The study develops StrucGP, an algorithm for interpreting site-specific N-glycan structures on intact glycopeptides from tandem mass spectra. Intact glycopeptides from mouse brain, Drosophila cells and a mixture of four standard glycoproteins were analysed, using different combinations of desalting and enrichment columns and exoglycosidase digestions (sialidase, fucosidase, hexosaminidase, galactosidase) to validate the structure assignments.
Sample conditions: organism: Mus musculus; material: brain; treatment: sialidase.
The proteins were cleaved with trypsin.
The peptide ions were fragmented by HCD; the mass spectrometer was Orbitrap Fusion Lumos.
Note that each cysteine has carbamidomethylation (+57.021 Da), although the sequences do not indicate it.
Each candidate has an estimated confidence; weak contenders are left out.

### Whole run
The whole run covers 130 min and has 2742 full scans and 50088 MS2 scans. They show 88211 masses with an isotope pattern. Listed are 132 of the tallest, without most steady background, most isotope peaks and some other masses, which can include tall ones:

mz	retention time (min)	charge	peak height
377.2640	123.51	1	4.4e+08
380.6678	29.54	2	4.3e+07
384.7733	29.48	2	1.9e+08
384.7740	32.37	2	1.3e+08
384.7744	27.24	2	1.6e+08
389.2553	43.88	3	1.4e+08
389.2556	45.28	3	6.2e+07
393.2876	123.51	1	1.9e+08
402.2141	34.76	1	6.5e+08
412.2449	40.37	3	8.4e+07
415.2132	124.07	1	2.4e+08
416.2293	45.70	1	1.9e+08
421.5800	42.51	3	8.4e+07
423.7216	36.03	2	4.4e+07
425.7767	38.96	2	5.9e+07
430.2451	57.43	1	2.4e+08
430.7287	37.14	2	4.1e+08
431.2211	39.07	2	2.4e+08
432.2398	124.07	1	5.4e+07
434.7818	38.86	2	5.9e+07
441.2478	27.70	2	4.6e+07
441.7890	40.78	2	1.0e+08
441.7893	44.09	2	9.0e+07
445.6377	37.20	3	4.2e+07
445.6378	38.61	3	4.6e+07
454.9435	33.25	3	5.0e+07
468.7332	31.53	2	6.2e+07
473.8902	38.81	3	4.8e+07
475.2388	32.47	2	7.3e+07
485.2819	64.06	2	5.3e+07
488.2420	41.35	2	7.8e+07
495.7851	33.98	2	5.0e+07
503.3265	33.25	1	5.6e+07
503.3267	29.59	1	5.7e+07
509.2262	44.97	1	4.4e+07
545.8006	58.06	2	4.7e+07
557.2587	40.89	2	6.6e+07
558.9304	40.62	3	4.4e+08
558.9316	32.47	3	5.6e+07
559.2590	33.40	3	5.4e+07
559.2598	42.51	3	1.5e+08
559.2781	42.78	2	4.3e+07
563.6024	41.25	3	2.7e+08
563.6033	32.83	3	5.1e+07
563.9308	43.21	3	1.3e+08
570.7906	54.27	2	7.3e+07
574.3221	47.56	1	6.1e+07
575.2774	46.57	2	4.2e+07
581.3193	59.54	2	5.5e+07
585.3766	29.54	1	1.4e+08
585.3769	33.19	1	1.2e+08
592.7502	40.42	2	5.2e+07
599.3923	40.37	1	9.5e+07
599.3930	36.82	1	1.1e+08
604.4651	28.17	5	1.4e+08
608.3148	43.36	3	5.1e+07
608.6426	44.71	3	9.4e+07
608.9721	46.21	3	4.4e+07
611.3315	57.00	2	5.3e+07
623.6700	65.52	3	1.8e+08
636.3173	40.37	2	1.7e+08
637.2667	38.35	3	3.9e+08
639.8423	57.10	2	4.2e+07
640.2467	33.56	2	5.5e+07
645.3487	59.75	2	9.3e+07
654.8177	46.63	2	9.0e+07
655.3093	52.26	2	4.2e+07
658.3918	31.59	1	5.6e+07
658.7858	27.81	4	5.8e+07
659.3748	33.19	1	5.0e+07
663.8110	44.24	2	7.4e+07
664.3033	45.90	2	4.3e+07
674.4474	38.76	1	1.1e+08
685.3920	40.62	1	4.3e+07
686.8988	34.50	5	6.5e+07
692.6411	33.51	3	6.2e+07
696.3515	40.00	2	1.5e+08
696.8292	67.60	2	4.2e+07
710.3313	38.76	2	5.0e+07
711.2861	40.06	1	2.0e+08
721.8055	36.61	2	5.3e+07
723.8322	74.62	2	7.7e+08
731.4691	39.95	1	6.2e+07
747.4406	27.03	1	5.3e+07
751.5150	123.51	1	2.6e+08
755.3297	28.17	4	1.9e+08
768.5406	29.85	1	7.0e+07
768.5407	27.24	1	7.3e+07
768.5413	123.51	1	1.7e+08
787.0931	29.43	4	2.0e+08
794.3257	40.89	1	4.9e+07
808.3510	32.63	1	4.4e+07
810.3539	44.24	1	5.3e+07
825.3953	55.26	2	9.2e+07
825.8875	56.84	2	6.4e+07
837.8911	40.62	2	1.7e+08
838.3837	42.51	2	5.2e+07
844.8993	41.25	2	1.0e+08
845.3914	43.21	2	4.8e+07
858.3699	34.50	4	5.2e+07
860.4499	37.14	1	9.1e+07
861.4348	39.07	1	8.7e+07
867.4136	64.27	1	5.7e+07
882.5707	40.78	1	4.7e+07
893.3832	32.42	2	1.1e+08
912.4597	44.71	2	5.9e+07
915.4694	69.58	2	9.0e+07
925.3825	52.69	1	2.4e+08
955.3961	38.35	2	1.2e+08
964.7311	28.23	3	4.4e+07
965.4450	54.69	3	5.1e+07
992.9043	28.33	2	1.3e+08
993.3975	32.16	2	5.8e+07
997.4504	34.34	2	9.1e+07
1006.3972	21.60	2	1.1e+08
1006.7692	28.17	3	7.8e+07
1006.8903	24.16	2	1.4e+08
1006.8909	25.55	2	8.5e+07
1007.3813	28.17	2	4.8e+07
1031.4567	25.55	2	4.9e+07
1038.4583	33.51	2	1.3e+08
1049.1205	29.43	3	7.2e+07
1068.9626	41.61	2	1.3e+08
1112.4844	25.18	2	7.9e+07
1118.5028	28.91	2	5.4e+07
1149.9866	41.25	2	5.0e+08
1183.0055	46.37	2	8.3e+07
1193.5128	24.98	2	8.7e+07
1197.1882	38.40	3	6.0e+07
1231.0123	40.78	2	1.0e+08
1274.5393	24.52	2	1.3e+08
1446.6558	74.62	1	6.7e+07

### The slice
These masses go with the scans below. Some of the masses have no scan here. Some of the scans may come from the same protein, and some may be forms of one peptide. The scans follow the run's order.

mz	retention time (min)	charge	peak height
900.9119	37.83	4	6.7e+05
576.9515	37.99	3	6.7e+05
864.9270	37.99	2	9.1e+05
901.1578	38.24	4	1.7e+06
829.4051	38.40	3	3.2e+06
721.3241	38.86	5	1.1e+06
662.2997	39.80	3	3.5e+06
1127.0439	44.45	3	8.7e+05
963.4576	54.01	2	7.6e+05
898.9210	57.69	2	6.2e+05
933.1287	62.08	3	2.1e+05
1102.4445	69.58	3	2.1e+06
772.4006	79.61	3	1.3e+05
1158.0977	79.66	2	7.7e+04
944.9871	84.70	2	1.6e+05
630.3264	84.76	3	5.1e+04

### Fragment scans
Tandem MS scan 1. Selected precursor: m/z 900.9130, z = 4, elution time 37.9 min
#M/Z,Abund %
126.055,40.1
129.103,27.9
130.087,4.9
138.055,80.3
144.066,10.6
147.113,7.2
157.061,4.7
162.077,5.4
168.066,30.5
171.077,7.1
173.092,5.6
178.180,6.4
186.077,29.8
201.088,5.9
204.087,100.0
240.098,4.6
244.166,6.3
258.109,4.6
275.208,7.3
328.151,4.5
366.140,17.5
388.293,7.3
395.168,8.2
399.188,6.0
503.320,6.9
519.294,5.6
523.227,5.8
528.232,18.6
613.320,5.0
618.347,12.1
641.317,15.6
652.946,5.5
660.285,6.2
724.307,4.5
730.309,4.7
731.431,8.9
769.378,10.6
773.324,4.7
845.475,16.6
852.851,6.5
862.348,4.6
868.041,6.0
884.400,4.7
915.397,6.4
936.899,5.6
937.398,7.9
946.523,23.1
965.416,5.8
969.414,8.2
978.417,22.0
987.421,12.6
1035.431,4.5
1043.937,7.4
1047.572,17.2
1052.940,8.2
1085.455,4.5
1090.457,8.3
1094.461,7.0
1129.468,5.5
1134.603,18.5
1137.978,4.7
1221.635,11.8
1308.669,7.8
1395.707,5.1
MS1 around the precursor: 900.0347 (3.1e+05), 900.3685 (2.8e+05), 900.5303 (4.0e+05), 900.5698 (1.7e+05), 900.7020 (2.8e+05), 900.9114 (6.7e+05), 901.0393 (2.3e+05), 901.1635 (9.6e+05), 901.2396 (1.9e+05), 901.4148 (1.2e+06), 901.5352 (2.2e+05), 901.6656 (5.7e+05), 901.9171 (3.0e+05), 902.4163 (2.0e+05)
Possible peptides: {"EQHQHSDLDSNQTHSAGTMTSSSSTTNIDDLKK": 0.99}
Protein: Cytoskeleton-associated protein 5 (Ckap5, A2AGT5)
Assigned peaks: y1+ at 147.113 | y2+ at 275.208 | y3+ at 388.293 | y4+ at 503.320 | y5+ at 618.347 | y6+ at 731.431 | y7+ at 845.475 | y8+ at 946.523 | y9+ at 1047.572 | y10+ at 1134.603 | y11+ at 1221.635 | y12+ at 1308.669 | y13+ at 1395.707 | b2+ at 258.109 | b3+ at 395.168 | b4+ at 523.227 | b5+ at 660.285 | b7+ at 862.348 | b9+ at 1090.457 | b17++ at 936.899 | b18++ at 987.421 | b19++ at 1052.940 | y1-H2O+ at 129.103 | y1-NH3+ at 130.087 | b2-H2O+ at 240.098 | b18-H2O++ at 978.417 | b19-H2O++ at 1043.937 | b20-H2O++ at 1094.461 | b21-H2O++ at 1137.978 | b17++ iso1 at 937.398

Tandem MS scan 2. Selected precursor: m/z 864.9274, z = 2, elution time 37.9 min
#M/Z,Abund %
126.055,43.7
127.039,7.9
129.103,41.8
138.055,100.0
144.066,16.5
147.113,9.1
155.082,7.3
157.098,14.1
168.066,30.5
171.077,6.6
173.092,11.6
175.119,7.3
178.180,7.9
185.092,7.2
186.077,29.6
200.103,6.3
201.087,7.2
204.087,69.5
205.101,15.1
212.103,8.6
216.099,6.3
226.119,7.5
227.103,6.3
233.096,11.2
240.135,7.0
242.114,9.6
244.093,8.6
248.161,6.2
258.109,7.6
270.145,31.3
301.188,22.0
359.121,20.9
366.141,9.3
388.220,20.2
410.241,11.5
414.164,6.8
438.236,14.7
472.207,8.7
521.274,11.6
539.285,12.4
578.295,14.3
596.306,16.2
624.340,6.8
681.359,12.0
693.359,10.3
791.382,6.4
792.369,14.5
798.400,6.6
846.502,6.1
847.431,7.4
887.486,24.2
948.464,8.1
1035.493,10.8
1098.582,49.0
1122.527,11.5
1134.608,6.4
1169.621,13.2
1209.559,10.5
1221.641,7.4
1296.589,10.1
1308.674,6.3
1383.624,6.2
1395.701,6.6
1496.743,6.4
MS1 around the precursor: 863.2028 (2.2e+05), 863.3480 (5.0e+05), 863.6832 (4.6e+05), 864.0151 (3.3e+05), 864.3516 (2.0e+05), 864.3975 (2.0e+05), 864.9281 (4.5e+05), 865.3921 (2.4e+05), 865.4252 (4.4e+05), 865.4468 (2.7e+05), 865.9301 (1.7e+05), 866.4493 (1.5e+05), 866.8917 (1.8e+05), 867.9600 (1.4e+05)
Compared with scan 1, this peptide measures about 1871.78 Da lighter. Recurring here: scan 1's y1+, y10+, y11+, y12+ and y13+.
Possible peptides: {"TMTSSSSTTNIDDLKK": 0.85, "none of these": 0.15}
Protein: Cytoskeleton-associated protein 5 (Ckap5, A2AGT5)
Assigned peaks: y1+ at 147.113 | y10+ at 1134.608 | y11+ at 1221.641 | y12+ at 1308.674 | y13+ at 1395.701 | y14+ at 1496.743 | b2+ at 233.096 | y1-H2O+ at 129.103 | a2+ at 205.101

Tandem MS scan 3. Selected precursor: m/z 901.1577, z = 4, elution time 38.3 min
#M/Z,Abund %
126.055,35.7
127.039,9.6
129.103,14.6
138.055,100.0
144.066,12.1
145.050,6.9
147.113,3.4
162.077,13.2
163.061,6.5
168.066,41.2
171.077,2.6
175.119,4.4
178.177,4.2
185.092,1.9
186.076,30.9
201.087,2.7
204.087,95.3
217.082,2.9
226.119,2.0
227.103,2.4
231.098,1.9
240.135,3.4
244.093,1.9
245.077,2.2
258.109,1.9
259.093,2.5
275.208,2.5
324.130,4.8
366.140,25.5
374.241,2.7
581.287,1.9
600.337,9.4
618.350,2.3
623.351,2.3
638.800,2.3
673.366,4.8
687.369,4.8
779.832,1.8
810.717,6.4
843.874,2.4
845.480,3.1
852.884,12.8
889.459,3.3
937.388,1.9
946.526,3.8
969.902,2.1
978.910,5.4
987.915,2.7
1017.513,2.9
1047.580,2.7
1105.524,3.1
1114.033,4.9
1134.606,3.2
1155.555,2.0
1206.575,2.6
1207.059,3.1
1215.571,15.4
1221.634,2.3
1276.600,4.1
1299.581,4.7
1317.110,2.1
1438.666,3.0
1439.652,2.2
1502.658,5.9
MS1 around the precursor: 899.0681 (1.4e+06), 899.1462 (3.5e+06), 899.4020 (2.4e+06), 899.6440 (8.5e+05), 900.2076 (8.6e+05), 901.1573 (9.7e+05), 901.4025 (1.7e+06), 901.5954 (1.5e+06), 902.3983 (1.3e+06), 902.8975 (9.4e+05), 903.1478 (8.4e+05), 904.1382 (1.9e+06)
Possible peptides: {"EQHQ[Deamidated]HSDLDSNQTHSAGTMTSSSSTTNIDDLKK": 0.25, "EQHQHSDLDSN[Deamidated]QTHSAGTMTSSSSTTNIDDLKK": 0.25, "EQ[Deamidated]HQHSDLDSNQTHSAGTMTSSSSTTNIDDLKK": 0.25, "EQHQHSDLDSNQ[Deamidated]THSAGTMTSSSSTTNIDDLKK": 0.10, "none of these": 0.15}
Protein: Cytoskeleton-associated protein 5 (Ckap5, A2AGT5)
Assigned peaks under the best match: y1+ at 147.113 | y2+ at 275.208 | y5+ at 618.350 | y7+ at 845.480 | y8+ at 946.526 | y9+ at 1047.580 | y10+ at 1134.606 | y11+ at 1221.634 | y22++ at 1155.555 | b2+ at 258.109 | b17++ at 937.388 | b18++ at 987.915 | y1-H2O+ at 129.103 | y5-H2O+ at 600.337 | b6-NH3++ at 366.140 | b18-H2O++ at 978.910

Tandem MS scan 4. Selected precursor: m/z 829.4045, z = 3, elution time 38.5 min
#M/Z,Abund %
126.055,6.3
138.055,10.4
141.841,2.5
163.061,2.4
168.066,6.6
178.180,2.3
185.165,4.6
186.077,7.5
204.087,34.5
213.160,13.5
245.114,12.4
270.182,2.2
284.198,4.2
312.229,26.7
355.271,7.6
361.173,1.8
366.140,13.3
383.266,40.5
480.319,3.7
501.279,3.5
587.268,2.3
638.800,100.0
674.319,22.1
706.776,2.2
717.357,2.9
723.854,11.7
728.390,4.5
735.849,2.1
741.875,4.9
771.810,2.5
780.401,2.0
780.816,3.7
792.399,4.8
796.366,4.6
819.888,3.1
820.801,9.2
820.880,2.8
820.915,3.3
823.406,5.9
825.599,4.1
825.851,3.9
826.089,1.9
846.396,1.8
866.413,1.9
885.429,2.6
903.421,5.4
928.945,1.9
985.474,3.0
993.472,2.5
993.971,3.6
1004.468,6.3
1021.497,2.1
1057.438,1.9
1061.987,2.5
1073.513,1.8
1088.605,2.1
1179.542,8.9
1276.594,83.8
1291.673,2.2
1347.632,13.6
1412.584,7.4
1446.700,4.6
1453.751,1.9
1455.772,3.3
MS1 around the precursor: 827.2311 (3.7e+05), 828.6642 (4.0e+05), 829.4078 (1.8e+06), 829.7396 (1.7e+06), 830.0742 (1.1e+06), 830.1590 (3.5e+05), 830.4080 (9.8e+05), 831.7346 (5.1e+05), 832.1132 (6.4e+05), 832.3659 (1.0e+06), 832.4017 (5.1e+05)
Possible peptides: {"IISAHGCKVDNSSLTGESEPQTR": 0.90}
Protein: Sodium/potassium-transporting ATPase subunit alpha-3 (Atp1a3, Q6PIC6) (or a close relative)
Assigned peaks: y4+ at 501.279 | y6+ at 717.357 | y7+ at 846.396 | y8+ at 903.421 | y9+ at 1004.468 | b14++ at 741.875 | b15++ at 792.399 | b16++ at 820.915 | b17++ at 885.429 | b18++ at 928.945 | b19++ at 993.472 | b7-H2O++ at 361.173 | precursor-H2O+++ at 823.406 | b19++ iso1 at 993.971

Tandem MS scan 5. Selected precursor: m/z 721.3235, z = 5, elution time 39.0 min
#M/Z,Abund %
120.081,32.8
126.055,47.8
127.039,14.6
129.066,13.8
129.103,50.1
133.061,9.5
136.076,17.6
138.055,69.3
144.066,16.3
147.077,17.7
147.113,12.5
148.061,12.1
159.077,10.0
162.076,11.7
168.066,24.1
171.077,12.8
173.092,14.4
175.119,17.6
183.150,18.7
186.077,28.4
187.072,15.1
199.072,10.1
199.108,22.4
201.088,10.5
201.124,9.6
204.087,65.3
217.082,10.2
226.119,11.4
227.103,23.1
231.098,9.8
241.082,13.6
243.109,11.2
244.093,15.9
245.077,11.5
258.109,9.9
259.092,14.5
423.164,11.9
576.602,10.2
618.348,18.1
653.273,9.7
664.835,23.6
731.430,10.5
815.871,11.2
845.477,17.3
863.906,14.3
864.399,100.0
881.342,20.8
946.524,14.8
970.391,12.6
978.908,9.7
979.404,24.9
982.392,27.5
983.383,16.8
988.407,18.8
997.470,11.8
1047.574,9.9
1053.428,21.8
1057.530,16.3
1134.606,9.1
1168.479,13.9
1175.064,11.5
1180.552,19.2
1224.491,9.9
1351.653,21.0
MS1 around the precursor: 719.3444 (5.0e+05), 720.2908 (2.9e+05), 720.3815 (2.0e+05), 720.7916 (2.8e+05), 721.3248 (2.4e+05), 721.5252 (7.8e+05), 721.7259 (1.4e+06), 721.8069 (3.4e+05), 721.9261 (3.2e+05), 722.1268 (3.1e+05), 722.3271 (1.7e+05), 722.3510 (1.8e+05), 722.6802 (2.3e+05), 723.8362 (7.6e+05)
Possible peptides: {"EQHQ[Deamidated]HSDLDSNQ[Deamidated]THSAGTMTSSSSTTNIDDLKK": 0.15, "EQHQHSDLDSN[Deamidated]Q[Deamidated]THSAGTMTSSSSTTNIDDLKK": 0.15, "EQHQ[Deamidated]HSDLDSN[Deamidated]QTHSAGTMTSSSSTTNIDDLKK": 0.15, "EQ[Deamidated]HQHSDLDSNQ[Deamidated]THSAGTMTSSSSTTNIDDLKK": 0.10, "none of these": 0.45}
Protein: Cytoskeleton-associated protein 5 (Ckap5, A2AGT5), if the peptide is right
Assigned peaks under the best match: y1+ at 147.113 | y5+ at 618.348 | y6+ at 731.430 | y7+ at 845.477 | y8+ at 946.524 | y9+ at 1047.574 | y10+ at 1134.606 | b2+ at 258.109 | b18++ at 988.407 | y1-H2O+ at 129.103 | b2-NH3+ at 241.082 | b7-H2O++ at 423.164 | b18-H2O++ at 979.404

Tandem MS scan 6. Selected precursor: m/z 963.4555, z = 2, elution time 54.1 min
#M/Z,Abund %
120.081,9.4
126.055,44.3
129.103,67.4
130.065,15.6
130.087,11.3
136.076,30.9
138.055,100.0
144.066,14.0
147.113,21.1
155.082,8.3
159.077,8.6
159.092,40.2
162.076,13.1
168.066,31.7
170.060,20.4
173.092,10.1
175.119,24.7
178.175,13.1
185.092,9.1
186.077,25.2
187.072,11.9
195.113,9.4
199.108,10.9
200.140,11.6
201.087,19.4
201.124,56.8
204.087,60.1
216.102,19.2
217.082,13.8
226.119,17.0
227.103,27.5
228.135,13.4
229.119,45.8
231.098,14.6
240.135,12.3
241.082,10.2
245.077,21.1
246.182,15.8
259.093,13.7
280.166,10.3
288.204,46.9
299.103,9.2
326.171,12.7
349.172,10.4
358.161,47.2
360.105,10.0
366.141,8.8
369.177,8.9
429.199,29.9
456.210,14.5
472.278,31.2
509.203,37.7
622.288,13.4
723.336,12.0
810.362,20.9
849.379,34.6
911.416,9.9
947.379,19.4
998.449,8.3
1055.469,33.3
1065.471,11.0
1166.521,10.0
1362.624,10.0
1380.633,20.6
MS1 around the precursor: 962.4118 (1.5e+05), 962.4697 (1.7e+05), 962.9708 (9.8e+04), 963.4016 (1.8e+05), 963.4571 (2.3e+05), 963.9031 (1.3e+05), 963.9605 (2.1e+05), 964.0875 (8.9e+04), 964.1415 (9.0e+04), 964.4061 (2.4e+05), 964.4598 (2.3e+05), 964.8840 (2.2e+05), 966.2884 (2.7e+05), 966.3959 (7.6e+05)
Possible peptides: {"N[Deamidated]LEAVETLGSTSTICSDK": 0.98}
Protein: Sodium/potassium-transporting ATPase subunit alpha-3 (Atp1a3, Q6PIC6) (or a close relative)
Assigned peaks: y1+ at 147.113 | y3+ at 349.172 | y4+ at 509.203 | y5+ at 622.288 | y6+ at 723.336 | y7+ at 810.362 | y8+ at 911.416 | y9+ at 998.449 | y10+ at 1055.469 | b2+ at 229.119 | b3+ at 358.161 | b4+ at 429.199 | y1-H2O+ at 129.103 | y1-NH3+ at 130.087 | y13-H2O+ at 1380.633 | a2+ at 201.124

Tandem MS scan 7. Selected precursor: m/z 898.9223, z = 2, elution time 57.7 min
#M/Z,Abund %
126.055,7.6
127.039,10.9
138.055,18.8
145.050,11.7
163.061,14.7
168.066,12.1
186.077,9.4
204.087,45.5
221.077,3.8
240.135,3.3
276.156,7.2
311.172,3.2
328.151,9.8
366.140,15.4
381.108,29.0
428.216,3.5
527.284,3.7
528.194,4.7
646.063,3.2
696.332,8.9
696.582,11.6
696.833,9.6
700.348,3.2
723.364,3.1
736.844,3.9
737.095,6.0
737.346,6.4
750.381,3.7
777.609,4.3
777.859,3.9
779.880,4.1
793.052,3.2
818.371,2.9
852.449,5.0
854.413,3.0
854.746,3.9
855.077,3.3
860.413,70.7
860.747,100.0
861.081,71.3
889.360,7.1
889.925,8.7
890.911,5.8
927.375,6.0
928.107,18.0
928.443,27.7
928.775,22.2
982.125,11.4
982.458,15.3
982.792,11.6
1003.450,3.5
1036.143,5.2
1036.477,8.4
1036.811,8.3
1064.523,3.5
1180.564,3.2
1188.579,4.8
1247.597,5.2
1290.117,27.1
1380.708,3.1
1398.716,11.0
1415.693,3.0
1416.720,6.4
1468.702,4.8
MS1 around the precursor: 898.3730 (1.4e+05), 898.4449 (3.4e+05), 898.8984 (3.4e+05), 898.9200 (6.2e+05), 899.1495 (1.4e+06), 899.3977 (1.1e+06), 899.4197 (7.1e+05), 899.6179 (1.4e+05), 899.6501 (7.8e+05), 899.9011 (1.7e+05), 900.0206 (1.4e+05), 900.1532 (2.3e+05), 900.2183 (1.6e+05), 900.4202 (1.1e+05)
Possible peptides: {"NLEAVETLGSTSTICSD": 0.70, "none of these": 0.30}
Protein: Sodium/potassium-transporting ATPase subunit alpha-3 (Atp1a3, Q6PIC6) (or a close relative), if the peptide is right
Assigned peaks: y2+ at 221.077 | y3+ at 381.108 | y9+ at 927.375 | b4+ at 428.216 | b5+ at 527.284 | b14+ at 1416.720 | b8-H2O+ at 852.449 | b14-H2O+ at 1398.716

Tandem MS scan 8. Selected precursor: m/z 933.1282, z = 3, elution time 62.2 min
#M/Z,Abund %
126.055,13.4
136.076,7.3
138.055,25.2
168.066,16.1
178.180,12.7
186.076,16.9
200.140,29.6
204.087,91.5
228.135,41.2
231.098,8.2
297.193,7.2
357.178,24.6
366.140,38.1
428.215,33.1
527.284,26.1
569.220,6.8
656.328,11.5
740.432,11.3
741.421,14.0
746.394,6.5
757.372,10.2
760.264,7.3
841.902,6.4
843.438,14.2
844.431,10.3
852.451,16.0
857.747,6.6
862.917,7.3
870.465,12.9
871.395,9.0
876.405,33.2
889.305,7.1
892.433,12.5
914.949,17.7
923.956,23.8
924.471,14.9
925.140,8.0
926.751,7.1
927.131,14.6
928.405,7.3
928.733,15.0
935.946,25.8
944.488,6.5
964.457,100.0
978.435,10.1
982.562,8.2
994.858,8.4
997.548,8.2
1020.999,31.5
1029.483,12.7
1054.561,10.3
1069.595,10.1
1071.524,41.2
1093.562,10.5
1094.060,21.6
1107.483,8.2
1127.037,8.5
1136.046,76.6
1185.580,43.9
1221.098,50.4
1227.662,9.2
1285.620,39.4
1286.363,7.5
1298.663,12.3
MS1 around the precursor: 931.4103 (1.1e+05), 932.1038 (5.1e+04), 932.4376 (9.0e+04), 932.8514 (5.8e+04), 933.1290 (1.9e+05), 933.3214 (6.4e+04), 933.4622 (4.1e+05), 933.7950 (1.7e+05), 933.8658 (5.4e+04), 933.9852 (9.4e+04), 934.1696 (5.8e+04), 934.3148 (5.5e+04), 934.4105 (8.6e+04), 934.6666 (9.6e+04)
Possible peptides: {"NLEAVETLGSTSTICSDKTGTLTQ[Deamidated]NR": 0.40, "NLEAVETLGSTSTICSDKTGTLTQN[Deamidated]R": 0.40, "none of these": 0.20}
Protein: Sodium/potassium-transporting ATPase subunit alpha-3 (Atp1a3, Q6PIC6) (or a close relative), if the peptide is right
Assigned peaks under the best match: y15++ at 841.902 | y16++ at 892.433 | y17++ at 935.946 | y18++ at 964.457 | y19++ at 1020.999 | y20++ at 1071.524 | y21++ at 1136.046 | y22++ at 1185.580 | y23++ at 1221.098 | y24++ at 1285.620 | b2+ at 228.135 | b3+ at 357.178 | b4+ at 428.215 | b5+ at 527.284 | b6+ at 656.328 | b7+ at 757.372 | b8+ at 870.465 | y21-H2O++ at 1127.037 | b8-H2O+ at 852.451 | a2+ at 200.140 | int(ET) at 231.098

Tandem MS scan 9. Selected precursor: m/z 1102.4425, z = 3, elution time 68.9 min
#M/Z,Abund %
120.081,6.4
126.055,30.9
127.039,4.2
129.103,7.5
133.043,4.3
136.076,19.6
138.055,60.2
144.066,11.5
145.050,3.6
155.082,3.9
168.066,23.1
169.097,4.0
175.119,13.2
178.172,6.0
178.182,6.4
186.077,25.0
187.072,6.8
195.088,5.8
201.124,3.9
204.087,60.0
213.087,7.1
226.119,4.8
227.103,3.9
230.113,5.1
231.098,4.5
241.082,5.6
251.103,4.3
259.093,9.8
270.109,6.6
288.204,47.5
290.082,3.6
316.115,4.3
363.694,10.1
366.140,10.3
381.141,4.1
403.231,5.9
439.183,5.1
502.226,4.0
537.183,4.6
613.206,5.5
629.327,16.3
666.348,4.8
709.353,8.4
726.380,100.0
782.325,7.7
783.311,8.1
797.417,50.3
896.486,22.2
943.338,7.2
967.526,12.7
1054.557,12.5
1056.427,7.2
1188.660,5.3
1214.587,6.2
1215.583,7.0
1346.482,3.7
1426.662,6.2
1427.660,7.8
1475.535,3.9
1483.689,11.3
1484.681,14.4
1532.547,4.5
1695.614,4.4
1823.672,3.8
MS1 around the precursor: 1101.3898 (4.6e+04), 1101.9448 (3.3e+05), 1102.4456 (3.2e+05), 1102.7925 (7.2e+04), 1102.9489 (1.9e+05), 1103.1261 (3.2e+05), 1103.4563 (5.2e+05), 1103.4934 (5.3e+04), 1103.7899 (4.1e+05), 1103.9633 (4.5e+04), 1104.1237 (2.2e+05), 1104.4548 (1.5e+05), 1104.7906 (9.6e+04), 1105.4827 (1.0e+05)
Possible peptides: {"QCEEGLCVCEEGY[Phospho]QGPDCSAVAPPEDLR": 0.90}
Protein: Tenascin-R (TNR, Q92752, Homo sapiens)
Assigned peaks: y1+ at 175.119 | y2+ at 288.204 | y3+ at 403.231 | y5+ at 629.327 | y6+ at 726.380 | y6++ at 363.694 | y7+ at 797.417 | y8+ at 896.486 | y9+ at 967.526 | y10+ at 1054.557 | y11+ at 1214.587 | y13+ at 1426.662 | y14+ at 1483.689 | y6-NH3+ at 709.353 | int(GP) at 155.082 | int(AP) at 169.097 | int(EG) at 187.072 | int(PD) at 213.087 | int(PE) at 227.103 | int(EE-CO) at 231.098 | int(EE-H2O) at 241.082 | int(EE) at 259.093 | int(GPD) at 270.109 | int(CE) at 290.082 | int(EEG) at 316.115 | int(PPED) at 439.183 | imm C(cam) at 133.043 | imm Y at 136.076 | y11+ iso1 at 1215.583 | y13+ iso1 at 1427.660 | y14+ iso1 at 1484.681

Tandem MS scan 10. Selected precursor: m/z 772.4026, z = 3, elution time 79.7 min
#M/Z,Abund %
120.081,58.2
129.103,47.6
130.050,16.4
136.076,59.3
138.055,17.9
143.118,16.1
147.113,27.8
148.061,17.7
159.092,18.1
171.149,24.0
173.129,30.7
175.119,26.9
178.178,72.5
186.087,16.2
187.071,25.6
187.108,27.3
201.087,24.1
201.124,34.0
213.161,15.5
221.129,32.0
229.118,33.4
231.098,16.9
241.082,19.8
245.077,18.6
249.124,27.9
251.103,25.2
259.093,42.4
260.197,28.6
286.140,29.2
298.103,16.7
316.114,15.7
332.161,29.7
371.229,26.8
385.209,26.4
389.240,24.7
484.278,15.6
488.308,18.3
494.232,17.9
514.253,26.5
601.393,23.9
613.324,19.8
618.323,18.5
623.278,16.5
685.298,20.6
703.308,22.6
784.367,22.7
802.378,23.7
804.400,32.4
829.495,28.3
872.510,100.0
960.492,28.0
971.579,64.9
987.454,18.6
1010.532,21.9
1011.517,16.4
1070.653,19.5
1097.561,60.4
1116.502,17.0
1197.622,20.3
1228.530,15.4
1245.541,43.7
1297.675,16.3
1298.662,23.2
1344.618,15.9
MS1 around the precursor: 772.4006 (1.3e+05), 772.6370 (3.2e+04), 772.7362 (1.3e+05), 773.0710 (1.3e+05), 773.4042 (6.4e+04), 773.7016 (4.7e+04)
Possible peptides: {"EGEKMQVNAEEVVVGDLVEIK": 0.99}
Protein: Sodium/potassium-transporting ATPase subunit alpha-3 (Atp1a3, Q6PIC6)
Assigned peaks: y1+ at 147.113 | y2+ at 260.197 | y3+ at 389.240 | y4+ at 488.308 | y5+ at 601.393 | y8+ at 872.510 | y9+ at 971.579 | y10+ at 1070.653 | b2+ at 187.071 | b3+ at 316.114 | b6+ at 703.308 | b7+ at 802.378 | b9+ at 987.454 | b9++ at 494.232 | b10+ at 1116.502 | b11+ at 1245.541 | b11++ at 623.278 | b12+ at 1344.618 | y1-H2O+ at 129.103 | y3-H2O+ at 371.229 | b3-H2O+ at 298.103 | b6-H2O+ at 685.298 | b7-H2O+ at 784.367 | int(GDL) at 286.140 | int(VGDL) at 385.209

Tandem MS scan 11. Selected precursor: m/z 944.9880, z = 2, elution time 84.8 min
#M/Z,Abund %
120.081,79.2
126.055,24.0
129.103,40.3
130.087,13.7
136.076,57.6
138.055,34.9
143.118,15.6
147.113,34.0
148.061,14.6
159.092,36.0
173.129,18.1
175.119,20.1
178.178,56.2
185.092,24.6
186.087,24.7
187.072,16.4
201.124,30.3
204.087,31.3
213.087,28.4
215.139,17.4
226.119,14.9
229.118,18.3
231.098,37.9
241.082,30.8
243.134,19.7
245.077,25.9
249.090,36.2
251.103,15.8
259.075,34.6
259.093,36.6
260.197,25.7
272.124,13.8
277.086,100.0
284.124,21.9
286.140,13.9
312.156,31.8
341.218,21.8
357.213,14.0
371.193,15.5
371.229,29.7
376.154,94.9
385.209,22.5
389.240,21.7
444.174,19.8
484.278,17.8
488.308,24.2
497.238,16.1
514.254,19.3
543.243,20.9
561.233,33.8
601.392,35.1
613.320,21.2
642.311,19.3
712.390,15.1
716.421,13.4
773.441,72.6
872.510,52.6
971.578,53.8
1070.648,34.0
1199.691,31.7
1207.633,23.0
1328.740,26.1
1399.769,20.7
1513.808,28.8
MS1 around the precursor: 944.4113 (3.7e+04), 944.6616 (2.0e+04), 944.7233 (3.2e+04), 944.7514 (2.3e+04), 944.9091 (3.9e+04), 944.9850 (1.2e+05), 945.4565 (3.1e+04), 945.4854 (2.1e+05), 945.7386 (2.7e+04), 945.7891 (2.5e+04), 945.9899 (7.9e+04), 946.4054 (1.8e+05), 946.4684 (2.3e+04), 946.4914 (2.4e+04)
Relative to scan 10, the neutral mass is about 426.22 Da lighter. Recurring here: scan 10's y1+, y2+, y3+, y4+, y5+, y8+, y9+ and y10+. Moved by the same mass: that scan's b6+ to 277.086 (b2+ here), b7+ to 376.154 (b3+ here), b9+ to 561.233 (b5+ here).
Possible peptides: {"M[Oxidation]Q[Deamidated]VNAEEVVVGDLVEIK": 0.99}
Protein: Sodium/potassium-transporting ATPase subunit alpha-3 (Atp1a3, Q6PIC6)
Assigned peaks: y1+ at 147.113 | y2+ at 260.197 | y3+ at 389.240 | y4+ at 488.308 | y5+ at 601.392 | y6+ at 716.421 | y7+ at 773.441 | y8+ at 872.510 | y9+ at 971.578 | y10+ at 1070.648 | y11+ at 1199.691 | y12+ at 1328.740 | y13+ at 1399.769 | y14+ at 1513.808 | b2+ at 277.086 | b3+ at 376.154 | b5+ at 561.233 | y1-H2O+ at 129.103 | y1-NH3+ at 130.087 | y3-H2O+ at 371.229 | b2-CH4SO+ at 213.087 | b2-H2O+ at 259.075 | b3-CH4SO+ at 312.156 | b5-CH4SO+ at 497.238 | a2+ at 249.090 | int(NA) at 186.087 | int(Q[Deamidated]V-CO) at 201.124 | int(EI-CO) at 215.139 | int(Q[Deamidated]V) at 229.118 | int(EE-CO) at 231.098 | int(EE-H2O) at 241.082 | int(EI) at 243.134 | int(EE) at 259.093 | int(VGD) at 272.124 | int(GDL) at 286.140 | int(VVGD) at 371.193 | int(VGDL) at 385.209 | int(NAEE) at 444.174

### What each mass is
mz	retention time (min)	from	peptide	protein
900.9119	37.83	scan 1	EQHQHSDLDSNQTHSAGTMTSSSSTTNIDDLKK	Ckap5
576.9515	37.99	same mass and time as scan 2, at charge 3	TMTSSSSTTNIDDLKK	Ckap5
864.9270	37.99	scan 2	TMTSSSSTTNIDDLKK	Ckap5
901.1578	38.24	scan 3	EQHQ[Deamidated]HSDLDSNQTHSAGTMTSSSSTTNIDDLKK (site uncertain)	Ckap5
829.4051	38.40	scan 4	IISAHGCKVDNSSLTGESEPQTR	Atp1a3 (or a close relative)
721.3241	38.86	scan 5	EQHQ[Deamidated]HSDLDSNQ[Deamidated]THSAGTMTSSSSTTNIDDLKK (only a guess)	Ckap5, if the peptide is right
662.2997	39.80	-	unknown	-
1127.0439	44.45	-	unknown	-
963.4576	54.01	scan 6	N[Deamidated]LEAVETLGSTSTICSDK	Atp1a3 (or a close relative)
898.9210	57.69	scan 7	NLEAVETLGSTSTICSD (uncertain)	Atp1a3 (or a close relative), if the peptide is right
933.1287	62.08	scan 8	NLEAVETLGSTSTICSDKTGTLTQ[Deamidated]NR (only a guess)	Atp1a3 (or a close relative), if the peptide is right
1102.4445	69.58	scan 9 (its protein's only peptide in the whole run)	QCEEGLCVCEEGY[Phospho]QGPDCSAVAPPEDLR	TNR (rests on one peptide)
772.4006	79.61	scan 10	EGEKMQVNAEEVVVGDLVEIK	Atp1a3
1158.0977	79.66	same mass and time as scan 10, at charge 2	EGEKMQVNAEEVVVGDLVEIK	Atp1a3
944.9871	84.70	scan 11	M[Oxidation]Q[Deamidated]VNAEEVVVGDLVEIK	Atp1a3
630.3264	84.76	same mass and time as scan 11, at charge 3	M[Oxidation]Q[Deamidated]VNAEEVVVGDLVEIK	Atp1a3

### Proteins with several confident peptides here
- Scans 1, 2 and 3: 2 peptides of Cytoskeleton-associated protein 5 (Ckap5, A2AGT5). These scans cover residues 1990-2022 of its 2032 residues. Scan 5 may belong here too.
- Scans 4, 6, 10 and 11: 4 peptides of Sodium/potassium-transporting ATPase subunit alpha-3 (Atp1a3, Q6PIC6). These scans cover residues 164-184, 195-217 and 350-367 of its 1013 residues. 2 of the peptides could also come from a close relative. Scans 7 and 8 may belong here too.